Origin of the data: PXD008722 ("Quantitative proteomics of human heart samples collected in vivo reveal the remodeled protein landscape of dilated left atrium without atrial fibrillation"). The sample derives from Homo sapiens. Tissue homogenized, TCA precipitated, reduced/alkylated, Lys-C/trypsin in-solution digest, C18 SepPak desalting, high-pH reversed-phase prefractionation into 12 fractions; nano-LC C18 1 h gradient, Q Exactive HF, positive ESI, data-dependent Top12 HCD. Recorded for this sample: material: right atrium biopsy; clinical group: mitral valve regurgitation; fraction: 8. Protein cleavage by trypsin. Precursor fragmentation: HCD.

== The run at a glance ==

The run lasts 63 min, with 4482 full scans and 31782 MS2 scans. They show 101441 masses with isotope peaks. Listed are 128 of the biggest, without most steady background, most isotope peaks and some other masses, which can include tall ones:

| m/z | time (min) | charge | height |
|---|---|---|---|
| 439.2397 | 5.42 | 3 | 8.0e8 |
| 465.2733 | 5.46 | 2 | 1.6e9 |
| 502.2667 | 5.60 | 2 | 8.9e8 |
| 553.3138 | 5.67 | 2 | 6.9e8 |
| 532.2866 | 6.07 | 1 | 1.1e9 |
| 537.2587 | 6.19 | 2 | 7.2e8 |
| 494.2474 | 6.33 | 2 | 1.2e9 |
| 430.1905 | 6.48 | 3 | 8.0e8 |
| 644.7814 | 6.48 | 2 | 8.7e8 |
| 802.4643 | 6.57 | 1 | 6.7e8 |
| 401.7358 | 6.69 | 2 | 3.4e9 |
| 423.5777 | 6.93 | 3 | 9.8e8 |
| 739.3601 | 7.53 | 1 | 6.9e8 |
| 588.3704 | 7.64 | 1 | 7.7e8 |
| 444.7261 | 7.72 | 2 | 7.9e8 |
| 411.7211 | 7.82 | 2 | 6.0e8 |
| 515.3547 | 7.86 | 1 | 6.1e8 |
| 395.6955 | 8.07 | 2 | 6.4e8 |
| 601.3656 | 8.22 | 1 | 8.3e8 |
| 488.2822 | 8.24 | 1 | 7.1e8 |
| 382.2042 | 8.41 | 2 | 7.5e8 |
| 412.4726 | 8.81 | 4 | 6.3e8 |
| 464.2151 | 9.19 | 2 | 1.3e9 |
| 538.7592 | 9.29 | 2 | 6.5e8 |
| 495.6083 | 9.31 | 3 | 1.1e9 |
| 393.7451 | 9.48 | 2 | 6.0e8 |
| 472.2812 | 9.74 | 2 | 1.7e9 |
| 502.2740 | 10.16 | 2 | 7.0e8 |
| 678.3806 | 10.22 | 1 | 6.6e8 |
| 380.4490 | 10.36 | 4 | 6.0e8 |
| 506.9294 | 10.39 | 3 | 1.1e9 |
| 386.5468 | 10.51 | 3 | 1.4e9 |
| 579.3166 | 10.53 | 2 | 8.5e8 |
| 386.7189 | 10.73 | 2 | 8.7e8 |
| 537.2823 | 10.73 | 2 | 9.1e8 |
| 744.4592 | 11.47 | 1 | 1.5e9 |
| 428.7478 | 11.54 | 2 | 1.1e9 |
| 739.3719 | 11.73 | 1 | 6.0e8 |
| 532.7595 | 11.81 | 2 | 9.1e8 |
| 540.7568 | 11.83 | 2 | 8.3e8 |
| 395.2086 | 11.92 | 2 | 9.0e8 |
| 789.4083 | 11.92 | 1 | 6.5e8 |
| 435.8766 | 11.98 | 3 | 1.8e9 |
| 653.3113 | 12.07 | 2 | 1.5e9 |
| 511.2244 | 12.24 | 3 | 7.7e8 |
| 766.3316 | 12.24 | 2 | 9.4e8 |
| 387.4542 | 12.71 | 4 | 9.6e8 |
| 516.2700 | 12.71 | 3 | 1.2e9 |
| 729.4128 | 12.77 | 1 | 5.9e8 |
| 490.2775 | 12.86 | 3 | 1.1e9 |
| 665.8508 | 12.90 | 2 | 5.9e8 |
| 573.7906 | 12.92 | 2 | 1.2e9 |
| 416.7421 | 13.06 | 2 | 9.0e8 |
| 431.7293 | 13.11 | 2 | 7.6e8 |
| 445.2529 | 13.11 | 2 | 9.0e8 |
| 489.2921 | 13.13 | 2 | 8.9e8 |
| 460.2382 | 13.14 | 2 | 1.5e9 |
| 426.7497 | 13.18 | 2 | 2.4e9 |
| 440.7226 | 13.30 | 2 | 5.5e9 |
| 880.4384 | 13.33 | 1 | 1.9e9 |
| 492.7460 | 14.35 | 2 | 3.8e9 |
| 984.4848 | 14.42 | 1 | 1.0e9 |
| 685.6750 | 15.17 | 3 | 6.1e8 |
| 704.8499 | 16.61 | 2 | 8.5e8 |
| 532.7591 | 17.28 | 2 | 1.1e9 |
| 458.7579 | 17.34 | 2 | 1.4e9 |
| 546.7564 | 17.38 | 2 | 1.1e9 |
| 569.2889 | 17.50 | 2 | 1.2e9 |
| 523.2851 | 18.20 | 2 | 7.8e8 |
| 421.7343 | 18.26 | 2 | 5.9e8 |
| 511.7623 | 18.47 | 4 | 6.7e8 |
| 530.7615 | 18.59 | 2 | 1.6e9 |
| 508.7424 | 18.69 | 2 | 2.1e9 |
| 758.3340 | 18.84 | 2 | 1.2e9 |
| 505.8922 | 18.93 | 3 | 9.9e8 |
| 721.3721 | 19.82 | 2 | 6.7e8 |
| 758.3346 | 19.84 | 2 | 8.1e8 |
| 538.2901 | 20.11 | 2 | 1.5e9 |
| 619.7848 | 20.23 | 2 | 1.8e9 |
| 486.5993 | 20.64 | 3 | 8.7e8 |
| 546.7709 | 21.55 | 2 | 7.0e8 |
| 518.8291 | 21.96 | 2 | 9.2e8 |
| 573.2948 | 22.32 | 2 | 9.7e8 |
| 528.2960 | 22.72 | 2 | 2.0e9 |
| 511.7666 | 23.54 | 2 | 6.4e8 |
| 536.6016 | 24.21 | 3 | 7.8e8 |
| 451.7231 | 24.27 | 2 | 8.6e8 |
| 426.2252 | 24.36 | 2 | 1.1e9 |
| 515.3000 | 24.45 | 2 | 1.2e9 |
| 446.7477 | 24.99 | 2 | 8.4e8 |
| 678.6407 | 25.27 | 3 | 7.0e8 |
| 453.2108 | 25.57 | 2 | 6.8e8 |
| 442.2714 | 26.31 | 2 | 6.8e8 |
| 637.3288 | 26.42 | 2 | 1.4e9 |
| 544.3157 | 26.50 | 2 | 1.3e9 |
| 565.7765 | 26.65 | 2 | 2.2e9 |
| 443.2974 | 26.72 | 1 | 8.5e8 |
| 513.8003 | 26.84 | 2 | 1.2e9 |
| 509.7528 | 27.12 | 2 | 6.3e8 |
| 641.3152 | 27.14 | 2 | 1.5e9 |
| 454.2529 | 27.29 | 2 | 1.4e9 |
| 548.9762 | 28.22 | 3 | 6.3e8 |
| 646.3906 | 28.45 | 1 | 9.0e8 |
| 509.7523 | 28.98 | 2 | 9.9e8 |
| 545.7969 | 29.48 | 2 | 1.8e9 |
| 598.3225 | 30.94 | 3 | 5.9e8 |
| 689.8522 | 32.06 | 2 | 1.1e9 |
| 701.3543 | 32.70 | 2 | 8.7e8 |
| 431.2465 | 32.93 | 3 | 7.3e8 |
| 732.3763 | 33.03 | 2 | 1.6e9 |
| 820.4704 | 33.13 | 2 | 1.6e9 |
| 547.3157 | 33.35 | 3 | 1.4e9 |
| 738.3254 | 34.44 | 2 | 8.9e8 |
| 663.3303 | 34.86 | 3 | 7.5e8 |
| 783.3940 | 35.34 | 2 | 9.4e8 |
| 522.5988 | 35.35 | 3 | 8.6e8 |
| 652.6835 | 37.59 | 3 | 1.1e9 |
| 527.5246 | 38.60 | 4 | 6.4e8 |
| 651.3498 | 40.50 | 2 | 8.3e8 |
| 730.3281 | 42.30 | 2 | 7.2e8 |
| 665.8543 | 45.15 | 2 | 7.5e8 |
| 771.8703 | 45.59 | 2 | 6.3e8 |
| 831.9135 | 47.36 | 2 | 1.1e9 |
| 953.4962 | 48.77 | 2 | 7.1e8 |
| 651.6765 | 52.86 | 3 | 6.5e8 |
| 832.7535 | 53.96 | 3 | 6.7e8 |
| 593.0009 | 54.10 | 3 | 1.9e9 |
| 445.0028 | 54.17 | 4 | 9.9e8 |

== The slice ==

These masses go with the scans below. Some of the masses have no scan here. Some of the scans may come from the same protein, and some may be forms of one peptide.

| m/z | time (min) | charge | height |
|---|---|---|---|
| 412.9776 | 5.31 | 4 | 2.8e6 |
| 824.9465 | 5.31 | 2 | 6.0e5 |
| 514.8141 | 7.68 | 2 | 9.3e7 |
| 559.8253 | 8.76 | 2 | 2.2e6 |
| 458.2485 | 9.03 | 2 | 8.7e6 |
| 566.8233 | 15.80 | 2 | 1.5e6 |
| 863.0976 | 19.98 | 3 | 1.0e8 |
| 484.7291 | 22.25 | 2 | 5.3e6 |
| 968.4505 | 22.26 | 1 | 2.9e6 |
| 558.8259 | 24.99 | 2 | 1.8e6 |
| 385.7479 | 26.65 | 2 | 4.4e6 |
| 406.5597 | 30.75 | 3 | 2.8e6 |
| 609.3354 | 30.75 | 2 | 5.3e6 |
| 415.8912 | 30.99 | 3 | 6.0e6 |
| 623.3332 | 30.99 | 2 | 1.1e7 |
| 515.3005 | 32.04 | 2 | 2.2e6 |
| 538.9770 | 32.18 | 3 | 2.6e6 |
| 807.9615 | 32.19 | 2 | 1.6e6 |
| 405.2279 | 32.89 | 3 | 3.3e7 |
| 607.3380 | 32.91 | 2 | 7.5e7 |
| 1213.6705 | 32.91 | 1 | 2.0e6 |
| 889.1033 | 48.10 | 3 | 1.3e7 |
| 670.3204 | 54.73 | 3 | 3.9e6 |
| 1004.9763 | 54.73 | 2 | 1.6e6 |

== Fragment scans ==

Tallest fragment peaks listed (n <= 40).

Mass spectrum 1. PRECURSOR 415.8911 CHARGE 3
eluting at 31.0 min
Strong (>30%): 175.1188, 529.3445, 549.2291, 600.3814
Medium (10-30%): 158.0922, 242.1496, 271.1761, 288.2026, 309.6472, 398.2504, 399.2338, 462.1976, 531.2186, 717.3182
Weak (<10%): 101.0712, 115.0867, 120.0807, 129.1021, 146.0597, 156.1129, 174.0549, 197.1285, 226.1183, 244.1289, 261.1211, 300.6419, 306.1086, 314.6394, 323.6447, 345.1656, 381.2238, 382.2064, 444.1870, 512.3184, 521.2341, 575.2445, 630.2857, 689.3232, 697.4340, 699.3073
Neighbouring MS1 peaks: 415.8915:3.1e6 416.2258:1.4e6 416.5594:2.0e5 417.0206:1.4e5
Ion assignments: {"175.1188": "y1", "288.2026": "y2", "529.3445": "y4", "600.3814": "y5", "697.4340": "y6", "244.1289": "b2", "462.1976": "b3", "549.2291": "b4", "323.6447": "b5 2+", "717.3182": "b6", "158.0922": "y1-NH3", "271.1761": "y2-NH3", "398.2504": "y3-H2O", "399.2338": "y3-NH3", "512.3184": "y4-NH3", "226.1183": "b2-H2O", "444.1870": "b3-H2O", "531.2186": "b4-H2O", "314.6394": "b5-H2O 2+", "699.3073": "b6-H2O", "521.2341": "a4", "689.3232": "a6", "242.1496": "internal LQ", "306.1086": "internal W[Dioxidation]S", "101.0712": "Q immonium"}
Sequence: DKW[Dioxidation]SPALQIR
Estimated probability: 90%
Protein: Ubiquitin-conjugating enzyme E2 N (UBE2N, P61088) (or a close relative)

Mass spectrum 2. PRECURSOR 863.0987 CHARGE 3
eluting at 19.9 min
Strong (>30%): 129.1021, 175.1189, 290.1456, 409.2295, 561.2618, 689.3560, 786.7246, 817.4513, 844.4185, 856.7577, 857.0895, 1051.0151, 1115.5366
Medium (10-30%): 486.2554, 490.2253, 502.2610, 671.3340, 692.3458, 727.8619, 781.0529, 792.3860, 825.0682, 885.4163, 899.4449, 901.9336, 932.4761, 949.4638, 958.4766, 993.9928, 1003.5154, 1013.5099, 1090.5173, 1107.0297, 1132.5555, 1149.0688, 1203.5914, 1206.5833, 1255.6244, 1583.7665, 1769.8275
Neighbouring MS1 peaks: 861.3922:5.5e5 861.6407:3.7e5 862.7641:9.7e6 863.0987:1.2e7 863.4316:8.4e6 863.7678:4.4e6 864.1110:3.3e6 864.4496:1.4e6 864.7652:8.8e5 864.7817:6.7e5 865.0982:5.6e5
Ion assignments: -
Sequence: no reliable match

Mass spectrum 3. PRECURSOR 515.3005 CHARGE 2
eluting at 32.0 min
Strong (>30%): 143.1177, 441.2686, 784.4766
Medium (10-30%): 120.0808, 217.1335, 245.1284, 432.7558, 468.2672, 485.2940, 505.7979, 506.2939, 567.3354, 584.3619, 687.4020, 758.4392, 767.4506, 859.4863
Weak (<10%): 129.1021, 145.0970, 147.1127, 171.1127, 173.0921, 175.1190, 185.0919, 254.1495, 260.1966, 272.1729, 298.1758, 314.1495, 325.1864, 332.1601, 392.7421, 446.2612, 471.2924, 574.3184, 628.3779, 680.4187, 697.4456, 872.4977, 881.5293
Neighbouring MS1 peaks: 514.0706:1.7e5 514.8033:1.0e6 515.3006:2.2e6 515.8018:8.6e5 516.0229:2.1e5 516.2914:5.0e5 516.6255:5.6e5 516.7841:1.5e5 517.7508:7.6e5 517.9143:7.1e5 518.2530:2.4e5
Ion assignments: {"147.1127": "y1", "260.1966": "y2", "446.2612": "y4", "574.3184": "y5", "687.4020": "y6", "758.4392": "y7", "859.4863": "y8", "171.1127": "b2", "129.1021": "y1-H2O", "254.1495": "b3-H2O", "325.1864": "b4-H2O", "143.1177": "a2", "506.2939": "prec-H2O 2+"}
Sequence: GITALQADIK
Estimated probability: 99%
Protein: Polyribonucleotide nucleotidyltransferase 1, mitochondrial (PNPT1, Q8TCS8)

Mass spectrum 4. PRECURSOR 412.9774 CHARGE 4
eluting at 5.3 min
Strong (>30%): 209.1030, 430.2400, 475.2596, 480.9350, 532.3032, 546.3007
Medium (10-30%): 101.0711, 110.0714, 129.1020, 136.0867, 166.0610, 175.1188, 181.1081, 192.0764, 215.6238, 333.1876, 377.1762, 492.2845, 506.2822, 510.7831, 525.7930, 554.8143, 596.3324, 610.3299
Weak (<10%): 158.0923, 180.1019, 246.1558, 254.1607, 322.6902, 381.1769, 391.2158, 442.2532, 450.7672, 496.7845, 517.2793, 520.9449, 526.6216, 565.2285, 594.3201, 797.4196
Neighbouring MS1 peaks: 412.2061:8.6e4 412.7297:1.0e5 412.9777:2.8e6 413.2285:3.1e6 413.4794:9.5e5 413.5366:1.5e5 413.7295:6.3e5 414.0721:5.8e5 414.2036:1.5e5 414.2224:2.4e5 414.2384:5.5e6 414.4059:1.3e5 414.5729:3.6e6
Ion assignments: {"175.1188": "y1", "246.1558": "y2", "333.1876": "y3", "430.2400": "y4", "215.6238": "y4 2+", "797.4196": "y8", "525.7930": "y10 2+", "594.3201": "y11 2+", "480.9350": "y13 3+", "526.6216": "y14 3+", "209.1030": "b2", "475.2596": "b8 2+", "510.7831": "b9 2+", "546.3007": "b10 2+", "610.3299": "b11 2+", "158.0923": "y1-NH3", "517.2793": "y10-NH3 2+", "181.1081": "a2", "254.1607": "internal PR", "101.0711": "Q immonium", "110.0714": "H immonium"}
Sequence: AHPRHPRPAAQPSAR
Estimated probability: 99%
Protein: Mitochondrial carrier homolog 1 (MTCH1, Q9NZJ7)

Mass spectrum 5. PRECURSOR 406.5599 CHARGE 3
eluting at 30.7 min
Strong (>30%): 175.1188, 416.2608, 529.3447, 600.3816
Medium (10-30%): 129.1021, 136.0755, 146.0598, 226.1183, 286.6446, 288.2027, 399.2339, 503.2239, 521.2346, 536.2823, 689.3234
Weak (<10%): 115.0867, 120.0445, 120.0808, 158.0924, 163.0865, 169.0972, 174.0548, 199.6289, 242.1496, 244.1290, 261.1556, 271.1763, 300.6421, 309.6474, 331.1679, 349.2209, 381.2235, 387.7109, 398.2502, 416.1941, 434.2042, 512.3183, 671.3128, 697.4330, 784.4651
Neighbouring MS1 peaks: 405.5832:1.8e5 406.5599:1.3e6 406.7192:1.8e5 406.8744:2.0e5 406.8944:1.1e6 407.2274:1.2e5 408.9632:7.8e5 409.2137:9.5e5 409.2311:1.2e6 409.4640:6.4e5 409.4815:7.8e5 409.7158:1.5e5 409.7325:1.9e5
Against scan 1, the neutral mass is about 27.99 Da lighter. The peaks in common include that scan's b2, y1, y2, y4, y5 and y6. Shifted by that mass, divided by the ion's charge: that scan's b3 to 434.2042, b4 to 521.2346, b5 2+ to 309.6474, b6 to 689.3234.
Ion assignments: {"175.1188": "y1", "288.2027": "y2", "416.2608": "y3", "529.3447": "y4", "600.3816": "y5", "697.4330": "y6", "349.2209": "y6 2+", "784.4651": "y7", "244.1290": "b2", "434.2042": "b3", "521.2346": "b4", "309.6474": "b5 2+", "689.3234": "b6", "158.0924": "y1-NH3", "271.1763": "y2-NH3", "398.2502": "y3-H2O", "399.2339": "y3-NH3", "512.3183": "y4-NH3", "226.1183": "b2-H2O", "416.1941": "b3-H2O", "503.2239": "b4-H2O", "300.6421": "b5-H2O 2+", "671.3128": "b6-H2O", "169.0972": "internal PA", "242.1496": "internal LQ"}
Sequence: DKW[Trp->Kynurenin]SPALQIR
Estimated probability: 90%
Protein: Ubiquitin-conjugating enzyme E2 N (UBE2N, P61088) (or a close relative)

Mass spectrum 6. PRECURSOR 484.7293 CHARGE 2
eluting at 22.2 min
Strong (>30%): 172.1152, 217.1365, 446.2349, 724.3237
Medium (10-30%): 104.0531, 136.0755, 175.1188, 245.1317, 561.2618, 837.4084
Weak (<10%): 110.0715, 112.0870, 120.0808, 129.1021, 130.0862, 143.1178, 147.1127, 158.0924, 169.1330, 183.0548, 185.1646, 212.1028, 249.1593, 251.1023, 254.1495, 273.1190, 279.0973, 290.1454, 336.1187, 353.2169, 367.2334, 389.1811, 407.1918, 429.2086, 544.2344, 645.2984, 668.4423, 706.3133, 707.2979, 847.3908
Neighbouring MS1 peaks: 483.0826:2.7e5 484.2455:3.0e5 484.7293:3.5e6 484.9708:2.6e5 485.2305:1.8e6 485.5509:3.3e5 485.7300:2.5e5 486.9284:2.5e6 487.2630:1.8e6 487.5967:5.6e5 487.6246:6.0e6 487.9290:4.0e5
Ion assignments: {"175.1188": "y1", "290.1454": "y2", "446.2349": "y4", "561.2618": "y5", "724.3237": "y6", "837.4084": "y7", "245.1317": "b2", "158.0924": "y1-NH3", "273.1190": "y2-NH3", "429.2086": "y4-NH3", "544.2344": "y5-NH3", "706.3133": "y6-H2O", "707.2979": "y6-NH3", "217.1365": "a2", "251.1023": "internal YD-CO", "279.0973": "internal YD", "336.1187": "internal YDG", "104.0531": "M immonium", "112.0870": "R-NH3 immonium", "136.0755": "Y immonium"}
Sequence: MIYDGVDR
Estimated probability: 99%
Protein: Bone morphogenetic protein 10 (BMP10, O95393)

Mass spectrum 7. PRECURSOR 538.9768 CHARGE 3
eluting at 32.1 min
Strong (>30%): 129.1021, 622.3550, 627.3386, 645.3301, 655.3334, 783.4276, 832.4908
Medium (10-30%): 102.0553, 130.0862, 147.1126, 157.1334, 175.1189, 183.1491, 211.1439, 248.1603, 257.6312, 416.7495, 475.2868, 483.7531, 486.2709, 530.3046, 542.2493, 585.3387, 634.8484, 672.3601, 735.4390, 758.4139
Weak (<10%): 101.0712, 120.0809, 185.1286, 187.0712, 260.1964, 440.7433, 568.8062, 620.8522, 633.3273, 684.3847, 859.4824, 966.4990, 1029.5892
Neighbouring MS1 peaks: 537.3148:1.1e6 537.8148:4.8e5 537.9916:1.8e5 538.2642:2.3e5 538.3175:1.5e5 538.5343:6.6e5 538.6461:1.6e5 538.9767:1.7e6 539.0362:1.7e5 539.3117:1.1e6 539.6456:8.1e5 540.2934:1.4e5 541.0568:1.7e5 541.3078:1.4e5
Ion assignments: {"147.1126": "y1", "260.1964": "y2", "859.4824": "y8", "1029.5892": "y10", "185.1286": "b2", "585.3387": "b6", "129.1021": "y1-H2O", "130.0862": "y1-NH3", "157.1334": "a2", "101.0712": "Q immonium"}
Sequence: IAGTNKGITALQADIK at M+1
Estimated probability: 55%
Next best: IAGTN[Deamidated]KGITALQADIK (confidence 15%); other (confidence 30%)
The extra dalton could be deamidation or an isotope peak.
Protein: Polyribonucleotide nucleotidyltransferase 1, mitochondrial (PNPT1, Q8TCS8), if the peptide is right

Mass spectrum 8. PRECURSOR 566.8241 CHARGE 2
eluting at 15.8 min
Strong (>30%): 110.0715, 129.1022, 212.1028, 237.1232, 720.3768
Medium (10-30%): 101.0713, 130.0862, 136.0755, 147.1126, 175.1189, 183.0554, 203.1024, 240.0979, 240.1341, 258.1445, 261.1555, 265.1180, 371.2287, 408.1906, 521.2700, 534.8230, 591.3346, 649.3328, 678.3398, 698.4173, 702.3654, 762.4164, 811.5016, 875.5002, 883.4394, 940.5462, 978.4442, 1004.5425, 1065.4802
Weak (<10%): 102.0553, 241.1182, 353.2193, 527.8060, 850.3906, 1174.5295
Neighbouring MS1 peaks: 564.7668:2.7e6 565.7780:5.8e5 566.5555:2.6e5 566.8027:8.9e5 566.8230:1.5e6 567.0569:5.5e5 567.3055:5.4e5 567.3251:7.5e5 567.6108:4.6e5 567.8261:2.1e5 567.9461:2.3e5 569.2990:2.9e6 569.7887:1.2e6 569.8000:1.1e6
Ion assignments: {"147.1126": "y1", "261.1555": "y2", "408.1906": "y3", "521.2700": "y4", "649.3328": "y5", "762.4164": "y6", "875.5002": "y7", "1004.5425": "y8", "258.1445": "b2", "371.2287": "b3", "129.1022": "y1-H2O", "130.0862": "y1-NH3", "698.4173": "y6-CH4SO", "811.5016": "y7-CH4SO", "940.5462": "y8-CH4SO", "240.1341": "b2-H2O", "241.1182": "b2-NH3", "353.2193": "b3-H2O", "534.8230": "prec-CH4SO 2+", "101.0713": "Q immonium", "102.0553": "E immonium"}
Sequence: KEILQIM[Oxidation]NK
Estimated probability: 99%
Protein: Polyribonucleotide nucleotidyltransferase 1, mitochondrial (PNPT1, Q8TCS8)

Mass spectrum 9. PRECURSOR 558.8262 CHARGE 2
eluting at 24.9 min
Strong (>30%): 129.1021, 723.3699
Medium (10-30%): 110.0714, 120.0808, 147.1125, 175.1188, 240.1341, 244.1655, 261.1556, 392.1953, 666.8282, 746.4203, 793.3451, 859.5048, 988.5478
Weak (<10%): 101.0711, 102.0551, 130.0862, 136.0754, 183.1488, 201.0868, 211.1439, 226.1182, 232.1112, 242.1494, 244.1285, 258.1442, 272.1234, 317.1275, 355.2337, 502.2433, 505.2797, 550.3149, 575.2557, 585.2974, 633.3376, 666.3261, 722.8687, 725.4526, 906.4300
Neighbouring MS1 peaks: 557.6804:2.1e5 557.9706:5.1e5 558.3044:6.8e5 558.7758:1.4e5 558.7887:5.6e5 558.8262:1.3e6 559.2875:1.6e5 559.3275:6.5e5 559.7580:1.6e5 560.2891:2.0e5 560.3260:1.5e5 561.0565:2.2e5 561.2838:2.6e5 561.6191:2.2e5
Compared with scan 8, this peptide measures about 16.00 Da lighter. Shared peaks include that scan's b2, y1 and y2. Shifted by that mass: scan 8's y3 to 392.1953, y4 to 505.2797, y5 to 633.3376, y6 to 746.4203, y7 to 859.5048.
Ion assignments: {"147.1125": "y1", "261.1556": "y2", "392.1953": "y3", "505.2797": "y4", "633.3376": "y5", "746.4203": "y6", "859.5048": "y7", "988.5478": "y8", "258.1442": "b2", "725.4526": "b6", "129.1021": "y1-H2O", "130.0862": "y1-NH3", "244.1285": "y2-NH3", "240.1341": "b2-H2O", "550.3149": "prec-NH3 2+", "355.2337": "internal ILQ", "101.0711": "Q immonium", "102.0551": "E immonium"}
Sequence: KEILQIMNK
Estimated probability: 99%
Protein: Polyribonucleotide nucleotidyltransferase 1, mitochondrial (PNPT1, Q8TCS8)

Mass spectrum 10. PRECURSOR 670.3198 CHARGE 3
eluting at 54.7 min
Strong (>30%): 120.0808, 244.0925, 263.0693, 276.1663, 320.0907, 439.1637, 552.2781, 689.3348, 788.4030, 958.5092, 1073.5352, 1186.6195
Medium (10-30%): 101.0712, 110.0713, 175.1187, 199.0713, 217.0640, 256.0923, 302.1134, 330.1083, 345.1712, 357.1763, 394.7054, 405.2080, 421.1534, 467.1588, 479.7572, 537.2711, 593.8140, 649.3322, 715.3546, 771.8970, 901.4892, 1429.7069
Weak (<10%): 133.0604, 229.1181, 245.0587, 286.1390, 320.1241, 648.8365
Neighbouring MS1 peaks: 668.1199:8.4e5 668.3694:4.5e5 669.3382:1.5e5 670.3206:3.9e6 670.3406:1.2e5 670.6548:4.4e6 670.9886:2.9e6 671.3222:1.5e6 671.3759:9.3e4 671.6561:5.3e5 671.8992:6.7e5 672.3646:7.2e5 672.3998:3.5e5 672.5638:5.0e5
Ion assignments: {"175.1187": "y1", "276.1663": "y2", "405.2080": "y3", "552.2781": "y4", "689.3348": "y5", "345.1712": "y5 2+", "788.4030": "y6", "394.7054": "y6 2+", "901.4892": "y7", "958.5092": "y8", "479.7572": "y8 2+", "1073.5352": "y9", "537.2711": "y9 2+", "1186.6195": "y10", "593.8140": "y10 2+", "1429.7069": "y12", "715.3546": "y12 2+", "771.8970": "y13 2+", "263.0693": "b2", "320.0907": "b3", "467.1588": "b4", "648.8365": "y11-H2O 2+", "649.3322": "y11-NH3 2+", "199.0713": "b2-CH4SO", "245.0587": "b2-H2O", "256.0923": "b3-CH4SO", "439.1637": "a4", "229.1181": "internal ID", "244.0925": "internal DQ", "286.1390": "internal IDG", "320.1241": "internal N[Deamidated]GF", "357.1763": "internal IDQ", "101.0712": "Q immonium", "110.0713": "H immonium", "120.0808": "F immonium"}
Sequence: M[Oxidation]N[Deamidated]GFIDQIDGIVHFETR
Estimated probability: 99%
Protein: COP9 signalosome complex subunit 4 (COPS4, Q9BT78)

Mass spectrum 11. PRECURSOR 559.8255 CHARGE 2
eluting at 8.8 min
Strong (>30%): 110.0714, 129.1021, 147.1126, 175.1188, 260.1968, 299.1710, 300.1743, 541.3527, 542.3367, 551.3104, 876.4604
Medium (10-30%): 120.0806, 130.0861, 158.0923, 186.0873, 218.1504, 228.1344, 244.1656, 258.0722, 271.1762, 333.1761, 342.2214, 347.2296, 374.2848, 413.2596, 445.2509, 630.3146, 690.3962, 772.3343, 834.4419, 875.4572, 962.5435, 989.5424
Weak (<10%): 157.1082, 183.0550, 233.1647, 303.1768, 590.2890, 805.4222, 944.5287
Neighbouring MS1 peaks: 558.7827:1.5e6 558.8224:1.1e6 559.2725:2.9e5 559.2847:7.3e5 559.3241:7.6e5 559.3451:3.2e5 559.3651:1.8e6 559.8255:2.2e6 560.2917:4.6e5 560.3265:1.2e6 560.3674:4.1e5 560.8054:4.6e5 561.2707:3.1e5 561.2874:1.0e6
Ion assignments: {"175.1188": "y1", "303.1768": "y2", "445.2509": "y4", "834.4419": "y7", "962.5435": "y8", "944.5287": "b8", "157.1082": "y1-H2O", "158.0923": "y1-NH3", "551.3104": "prec-NH3 2+", "120.0806": "F immonium"}
Sequence: RKFIEAAQR
Estimated probability: 99%
Protein: COP9 signalosome complex subunit 4 (COPS4, Q9BT78)

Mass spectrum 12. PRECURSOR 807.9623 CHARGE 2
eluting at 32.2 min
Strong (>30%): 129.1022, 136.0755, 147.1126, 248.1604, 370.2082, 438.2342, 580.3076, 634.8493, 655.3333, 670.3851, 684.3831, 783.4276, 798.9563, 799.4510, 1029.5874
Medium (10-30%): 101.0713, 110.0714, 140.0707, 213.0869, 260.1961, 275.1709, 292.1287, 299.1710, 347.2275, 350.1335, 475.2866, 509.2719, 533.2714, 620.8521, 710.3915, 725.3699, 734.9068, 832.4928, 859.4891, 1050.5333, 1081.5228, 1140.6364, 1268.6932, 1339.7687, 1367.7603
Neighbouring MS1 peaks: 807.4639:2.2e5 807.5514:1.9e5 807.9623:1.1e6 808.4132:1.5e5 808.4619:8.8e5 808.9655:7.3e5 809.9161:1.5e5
Ion assignments: {"147.1126": "y1", "260.1961": "y2", "859.4891": "y8", "1029.5874": "y10", "620.8521": "b13 2+", "734.9068": "b15 2+", "129.1022": "y1-H2O", "670.3851": "y6-NH3", "370.2082": "b8-NH3 2+", "798.9563": "prec-H2O 2+", "799.4510": "prec-NH3 2+", "101.0713": "Q immonium"}
Sequence: IAGTN[Deamidated]KGITALQADIK
Estimated probability: 35%
Next best: IAGTNKGITALQADIK at M+1 (confidence 20%); RMSIIVRTPEGNIK at M+1 (confidence 10%); other (confidence 35%)
Protein: Polyribonucleotide nucleotidyltransferase 1, mitochondrial (PNPT1, Q8TCS8), if the peptide is right

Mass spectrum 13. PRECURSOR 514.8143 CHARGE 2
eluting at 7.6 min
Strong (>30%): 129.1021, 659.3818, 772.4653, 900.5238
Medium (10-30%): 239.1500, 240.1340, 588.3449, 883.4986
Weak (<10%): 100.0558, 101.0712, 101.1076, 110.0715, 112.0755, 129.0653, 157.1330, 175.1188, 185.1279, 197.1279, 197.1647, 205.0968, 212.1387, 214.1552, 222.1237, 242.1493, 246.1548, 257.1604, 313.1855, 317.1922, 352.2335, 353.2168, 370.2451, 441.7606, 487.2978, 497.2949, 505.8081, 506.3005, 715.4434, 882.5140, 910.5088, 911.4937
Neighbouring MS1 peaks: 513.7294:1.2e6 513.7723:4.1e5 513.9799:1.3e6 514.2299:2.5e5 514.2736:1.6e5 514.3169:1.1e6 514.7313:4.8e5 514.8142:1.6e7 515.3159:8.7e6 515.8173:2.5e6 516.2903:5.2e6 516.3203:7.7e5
Ion assignments: {"659.3818": "y5", "772.4653": "y6", "257.1604": "b2", "370.2451": "b3", "882.5140": "b7", "441.7606": "b7 2+", "129.1021": "y1-H2O", "239.1500": "b2-H2O", "240.1340": "b2-NH3", "352.2335": "b3-H2O", "353.2168": "b3-NH3", "101.0712": "a1", "505.8081": "prec-H2O 2+", "506.3005": "prec-NH3 2+", "214.1552": "internal QL-CO", "242.1493": "internal QL", "101.1076": "K immonium"}
Sequence: QKIRDQLK
Estimated probability: 30%
Next best: other (confidence 70%)
Protein: Septin-1 (SEPTIN1, Q8WYJ6), if the peptide is right

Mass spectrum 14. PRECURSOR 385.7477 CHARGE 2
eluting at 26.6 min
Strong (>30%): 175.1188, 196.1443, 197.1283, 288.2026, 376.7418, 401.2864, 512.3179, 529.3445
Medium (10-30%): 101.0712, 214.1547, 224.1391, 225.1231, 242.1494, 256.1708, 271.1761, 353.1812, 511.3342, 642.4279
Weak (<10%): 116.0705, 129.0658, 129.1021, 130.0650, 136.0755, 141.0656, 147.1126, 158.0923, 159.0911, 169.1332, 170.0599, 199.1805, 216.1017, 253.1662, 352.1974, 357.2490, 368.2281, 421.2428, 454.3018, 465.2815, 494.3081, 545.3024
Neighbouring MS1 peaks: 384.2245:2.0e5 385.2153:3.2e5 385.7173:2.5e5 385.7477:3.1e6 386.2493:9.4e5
Ion assignments: {"175.1188": "y1", "288.2026": "y2", "401.2864": "y3", "529.3445": "y4", "242.1494": "b3", "158.0923": "y1-NH3", "271.1761": "y2-NH3", "511.3342": "y4-H2O", "512.3179": "y4-NH3", "224.1391": "b3-H2O", "352.1974": "b4-H2O", "353.1812": "b4-NH3", "465.2815": "b5-H2O", "214.1547": "a3", "376.7418": "prec-H2O 2+", "101.0712": "Q immonium"}
Sequence: GLAQLLR
Estimated probability: 45%
Next best: GALQLLR (confidence 25%); other (confidence 30%)
The peaks leave doubt about the order of one residue pair.
Protein: Uncharacterized protein C20orf202 (C20orf202, A1L168), if the peptide is right

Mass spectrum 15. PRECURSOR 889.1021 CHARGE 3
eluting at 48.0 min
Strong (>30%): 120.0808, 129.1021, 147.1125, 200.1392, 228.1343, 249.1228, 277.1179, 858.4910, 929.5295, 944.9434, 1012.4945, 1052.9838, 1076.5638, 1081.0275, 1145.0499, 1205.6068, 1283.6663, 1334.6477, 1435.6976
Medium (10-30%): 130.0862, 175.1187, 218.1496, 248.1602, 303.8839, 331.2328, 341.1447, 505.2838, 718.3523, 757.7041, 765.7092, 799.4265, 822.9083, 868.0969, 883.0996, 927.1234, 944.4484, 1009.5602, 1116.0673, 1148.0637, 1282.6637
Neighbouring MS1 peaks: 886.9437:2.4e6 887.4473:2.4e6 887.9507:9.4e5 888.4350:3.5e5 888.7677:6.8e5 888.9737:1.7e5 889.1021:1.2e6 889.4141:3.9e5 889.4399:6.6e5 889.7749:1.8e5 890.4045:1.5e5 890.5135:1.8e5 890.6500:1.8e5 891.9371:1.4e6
Ion assignments: {"147.1125": "y1", "248.1602": "y2", "1012.4945": "y18 2+", "1081.0275": "y19 2+", "277.1179": "b2", "1052.9838": "b18 2+", "1145.0499": "b20 2+", "129.1021": "y1-H2O", "130.0862": "y1-NH3", "249.1228": "a2", "883.0996": "prec-NH3 3+", "120.0808": "F immonium"}
Sequence: FEVQHSEGYRQISALEDDLAQTK at M+1
Estimated probability: 90%
Protein: Nuclear distribution protein nudE homolog 1 (NDE1, Q9NXR1)

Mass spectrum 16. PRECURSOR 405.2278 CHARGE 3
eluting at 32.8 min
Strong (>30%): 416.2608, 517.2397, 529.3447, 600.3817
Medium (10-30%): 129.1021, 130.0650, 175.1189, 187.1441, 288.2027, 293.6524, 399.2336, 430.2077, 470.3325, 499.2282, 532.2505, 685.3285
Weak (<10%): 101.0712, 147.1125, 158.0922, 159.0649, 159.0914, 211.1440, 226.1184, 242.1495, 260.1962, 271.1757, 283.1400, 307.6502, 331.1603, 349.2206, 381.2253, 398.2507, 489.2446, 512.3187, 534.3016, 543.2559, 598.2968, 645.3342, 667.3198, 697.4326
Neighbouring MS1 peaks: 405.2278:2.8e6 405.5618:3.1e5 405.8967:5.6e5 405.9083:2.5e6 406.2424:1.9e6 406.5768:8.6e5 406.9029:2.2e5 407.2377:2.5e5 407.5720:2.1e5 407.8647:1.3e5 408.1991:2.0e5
Relative to scan 5, this peptide measures about 4.00 Da lighter. Shared peaks include that scan's y1, y2, y3, y4, y5, y6 and y6 2+. Moved by the same mass, divided by the ion's charge: that scan's b3 to 430.2077, b4 to 517.2397, b5 2+ to 307.6502, b6 to 685.3285.
Ion assignments: {"175.1189": "y1", "288.2027": "y2", "416.2608": "y3", "529.3447": "y4", "600.3817": "y5", "697.4326": "y6", "349.2206": "y6 2+", "430.2077": "b3", "517.2397": "b4", "307.6502": "b5 2+", "685.3285": "b6", "158.0922": "y1-NH3", "271.1757": "y2-NH3", "398.2507": "y3-H2O", "399.2336": "y3-NH3", "512.3187": "y4-NH3", "226.1184": "b2-H2O", "499.2282": "b4-H2O", "667.3198": "b6-H2O", "489.2446": "a4", "242.1495": "internal LQ", "101.0712": "Q immonium", "159.0914": "W immonium"}
Sequence: DKWSPALQIR
Estimated probability: 99%
Protein: Ubiquitin-conjugating enzyme E2 N (UBE2N, P61088) (or a close relative)

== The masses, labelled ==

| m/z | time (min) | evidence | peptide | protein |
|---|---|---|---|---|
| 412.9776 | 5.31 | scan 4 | AHPRHPRPAAQPSAR | MTCH1 |
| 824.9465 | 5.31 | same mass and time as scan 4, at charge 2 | AHPRHPRPAAQPSAR | MTCH1 |
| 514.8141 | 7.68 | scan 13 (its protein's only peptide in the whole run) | QKIRDQLK (only a guess) | SEPTIN1, if the peptide is right (rests on one peptide) |
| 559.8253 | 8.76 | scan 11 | RKFIEAAQR | COPS4 |
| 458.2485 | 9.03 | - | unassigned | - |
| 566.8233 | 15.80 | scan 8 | KEILQIM[Oxidation]NK | PNPT1 |
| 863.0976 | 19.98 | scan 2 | unassigned | - |
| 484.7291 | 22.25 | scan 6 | MIYDGVDR | BMP10 |
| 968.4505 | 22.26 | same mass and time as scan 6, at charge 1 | MIYDGVDR | BMP10 |
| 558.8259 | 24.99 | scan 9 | KEILQIMNK | PNPT1 |
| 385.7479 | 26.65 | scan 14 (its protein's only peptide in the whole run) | GLAQLLR (only a guess) | C20orf202, if the peptide is right (rests on one peptide) |
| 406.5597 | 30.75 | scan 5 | DKW[Trp->Kynurenin]SPALQIR | UBE2N (or a close relative) |
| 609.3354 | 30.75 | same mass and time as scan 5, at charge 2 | DKW[Trp->Kynurenin]SPALQIR | UBE2N (or a close relative) |
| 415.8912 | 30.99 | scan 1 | DKW[Dioxidation]SPALQIR | UBE2N (or a close relative) |
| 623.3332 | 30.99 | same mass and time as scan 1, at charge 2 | DKW[Dioxidation]SPALQIR | UBE2N (or a close relative) |
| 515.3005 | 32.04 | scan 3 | GITALQADIK | PNPT1 |
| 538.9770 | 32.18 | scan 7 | IAGTNKGITALQADIK at M+1 (uncertain) | PNPT1, if the peptide is right |
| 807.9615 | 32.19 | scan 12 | IAGTN[Deamidated]KGITALQADIK (only a guess) | PNPT1, if the peptide is right |
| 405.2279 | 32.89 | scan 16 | DKWSPALQIR | UBE2N (or a close relative) |
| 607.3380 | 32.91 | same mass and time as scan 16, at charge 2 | DKWSPALQIR | UBE2N (or a close relative) |
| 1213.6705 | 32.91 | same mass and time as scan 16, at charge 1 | DKWSPALQIR | UBE2N (or a close relative) |
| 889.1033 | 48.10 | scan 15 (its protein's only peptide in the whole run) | FEVQHSEGYRQISALEDDLAQTK at M+1 | NDE1 (rests on one peptide) |
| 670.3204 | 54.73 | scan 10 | M[Oxidation]N[Deamidated]GFIDQIDGIVHFETR | COPS4 |
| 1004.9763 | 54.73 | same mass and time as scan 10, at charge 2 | M[Oxidation]N[Deamidated]GFIDQIDGIVHFETR | COPS4 |

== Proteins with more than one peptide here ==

- Scans 3, 8 and 9: 2 peptides of Polyribonucleotide nucleotidyltransferase 1, mitochondrial (PNPT1, Q8TCS8). These scans cover residues 553-562 and 583-591 of its 783 residues. Scans 7 and 12 may belong here too.
- Scans 10 and 11: 2 peptides of COP9 signalosome complex subunit 4 (COPS4, Q9BT78). These scans cover residues 199-207 and 348-364 of its 406 residues.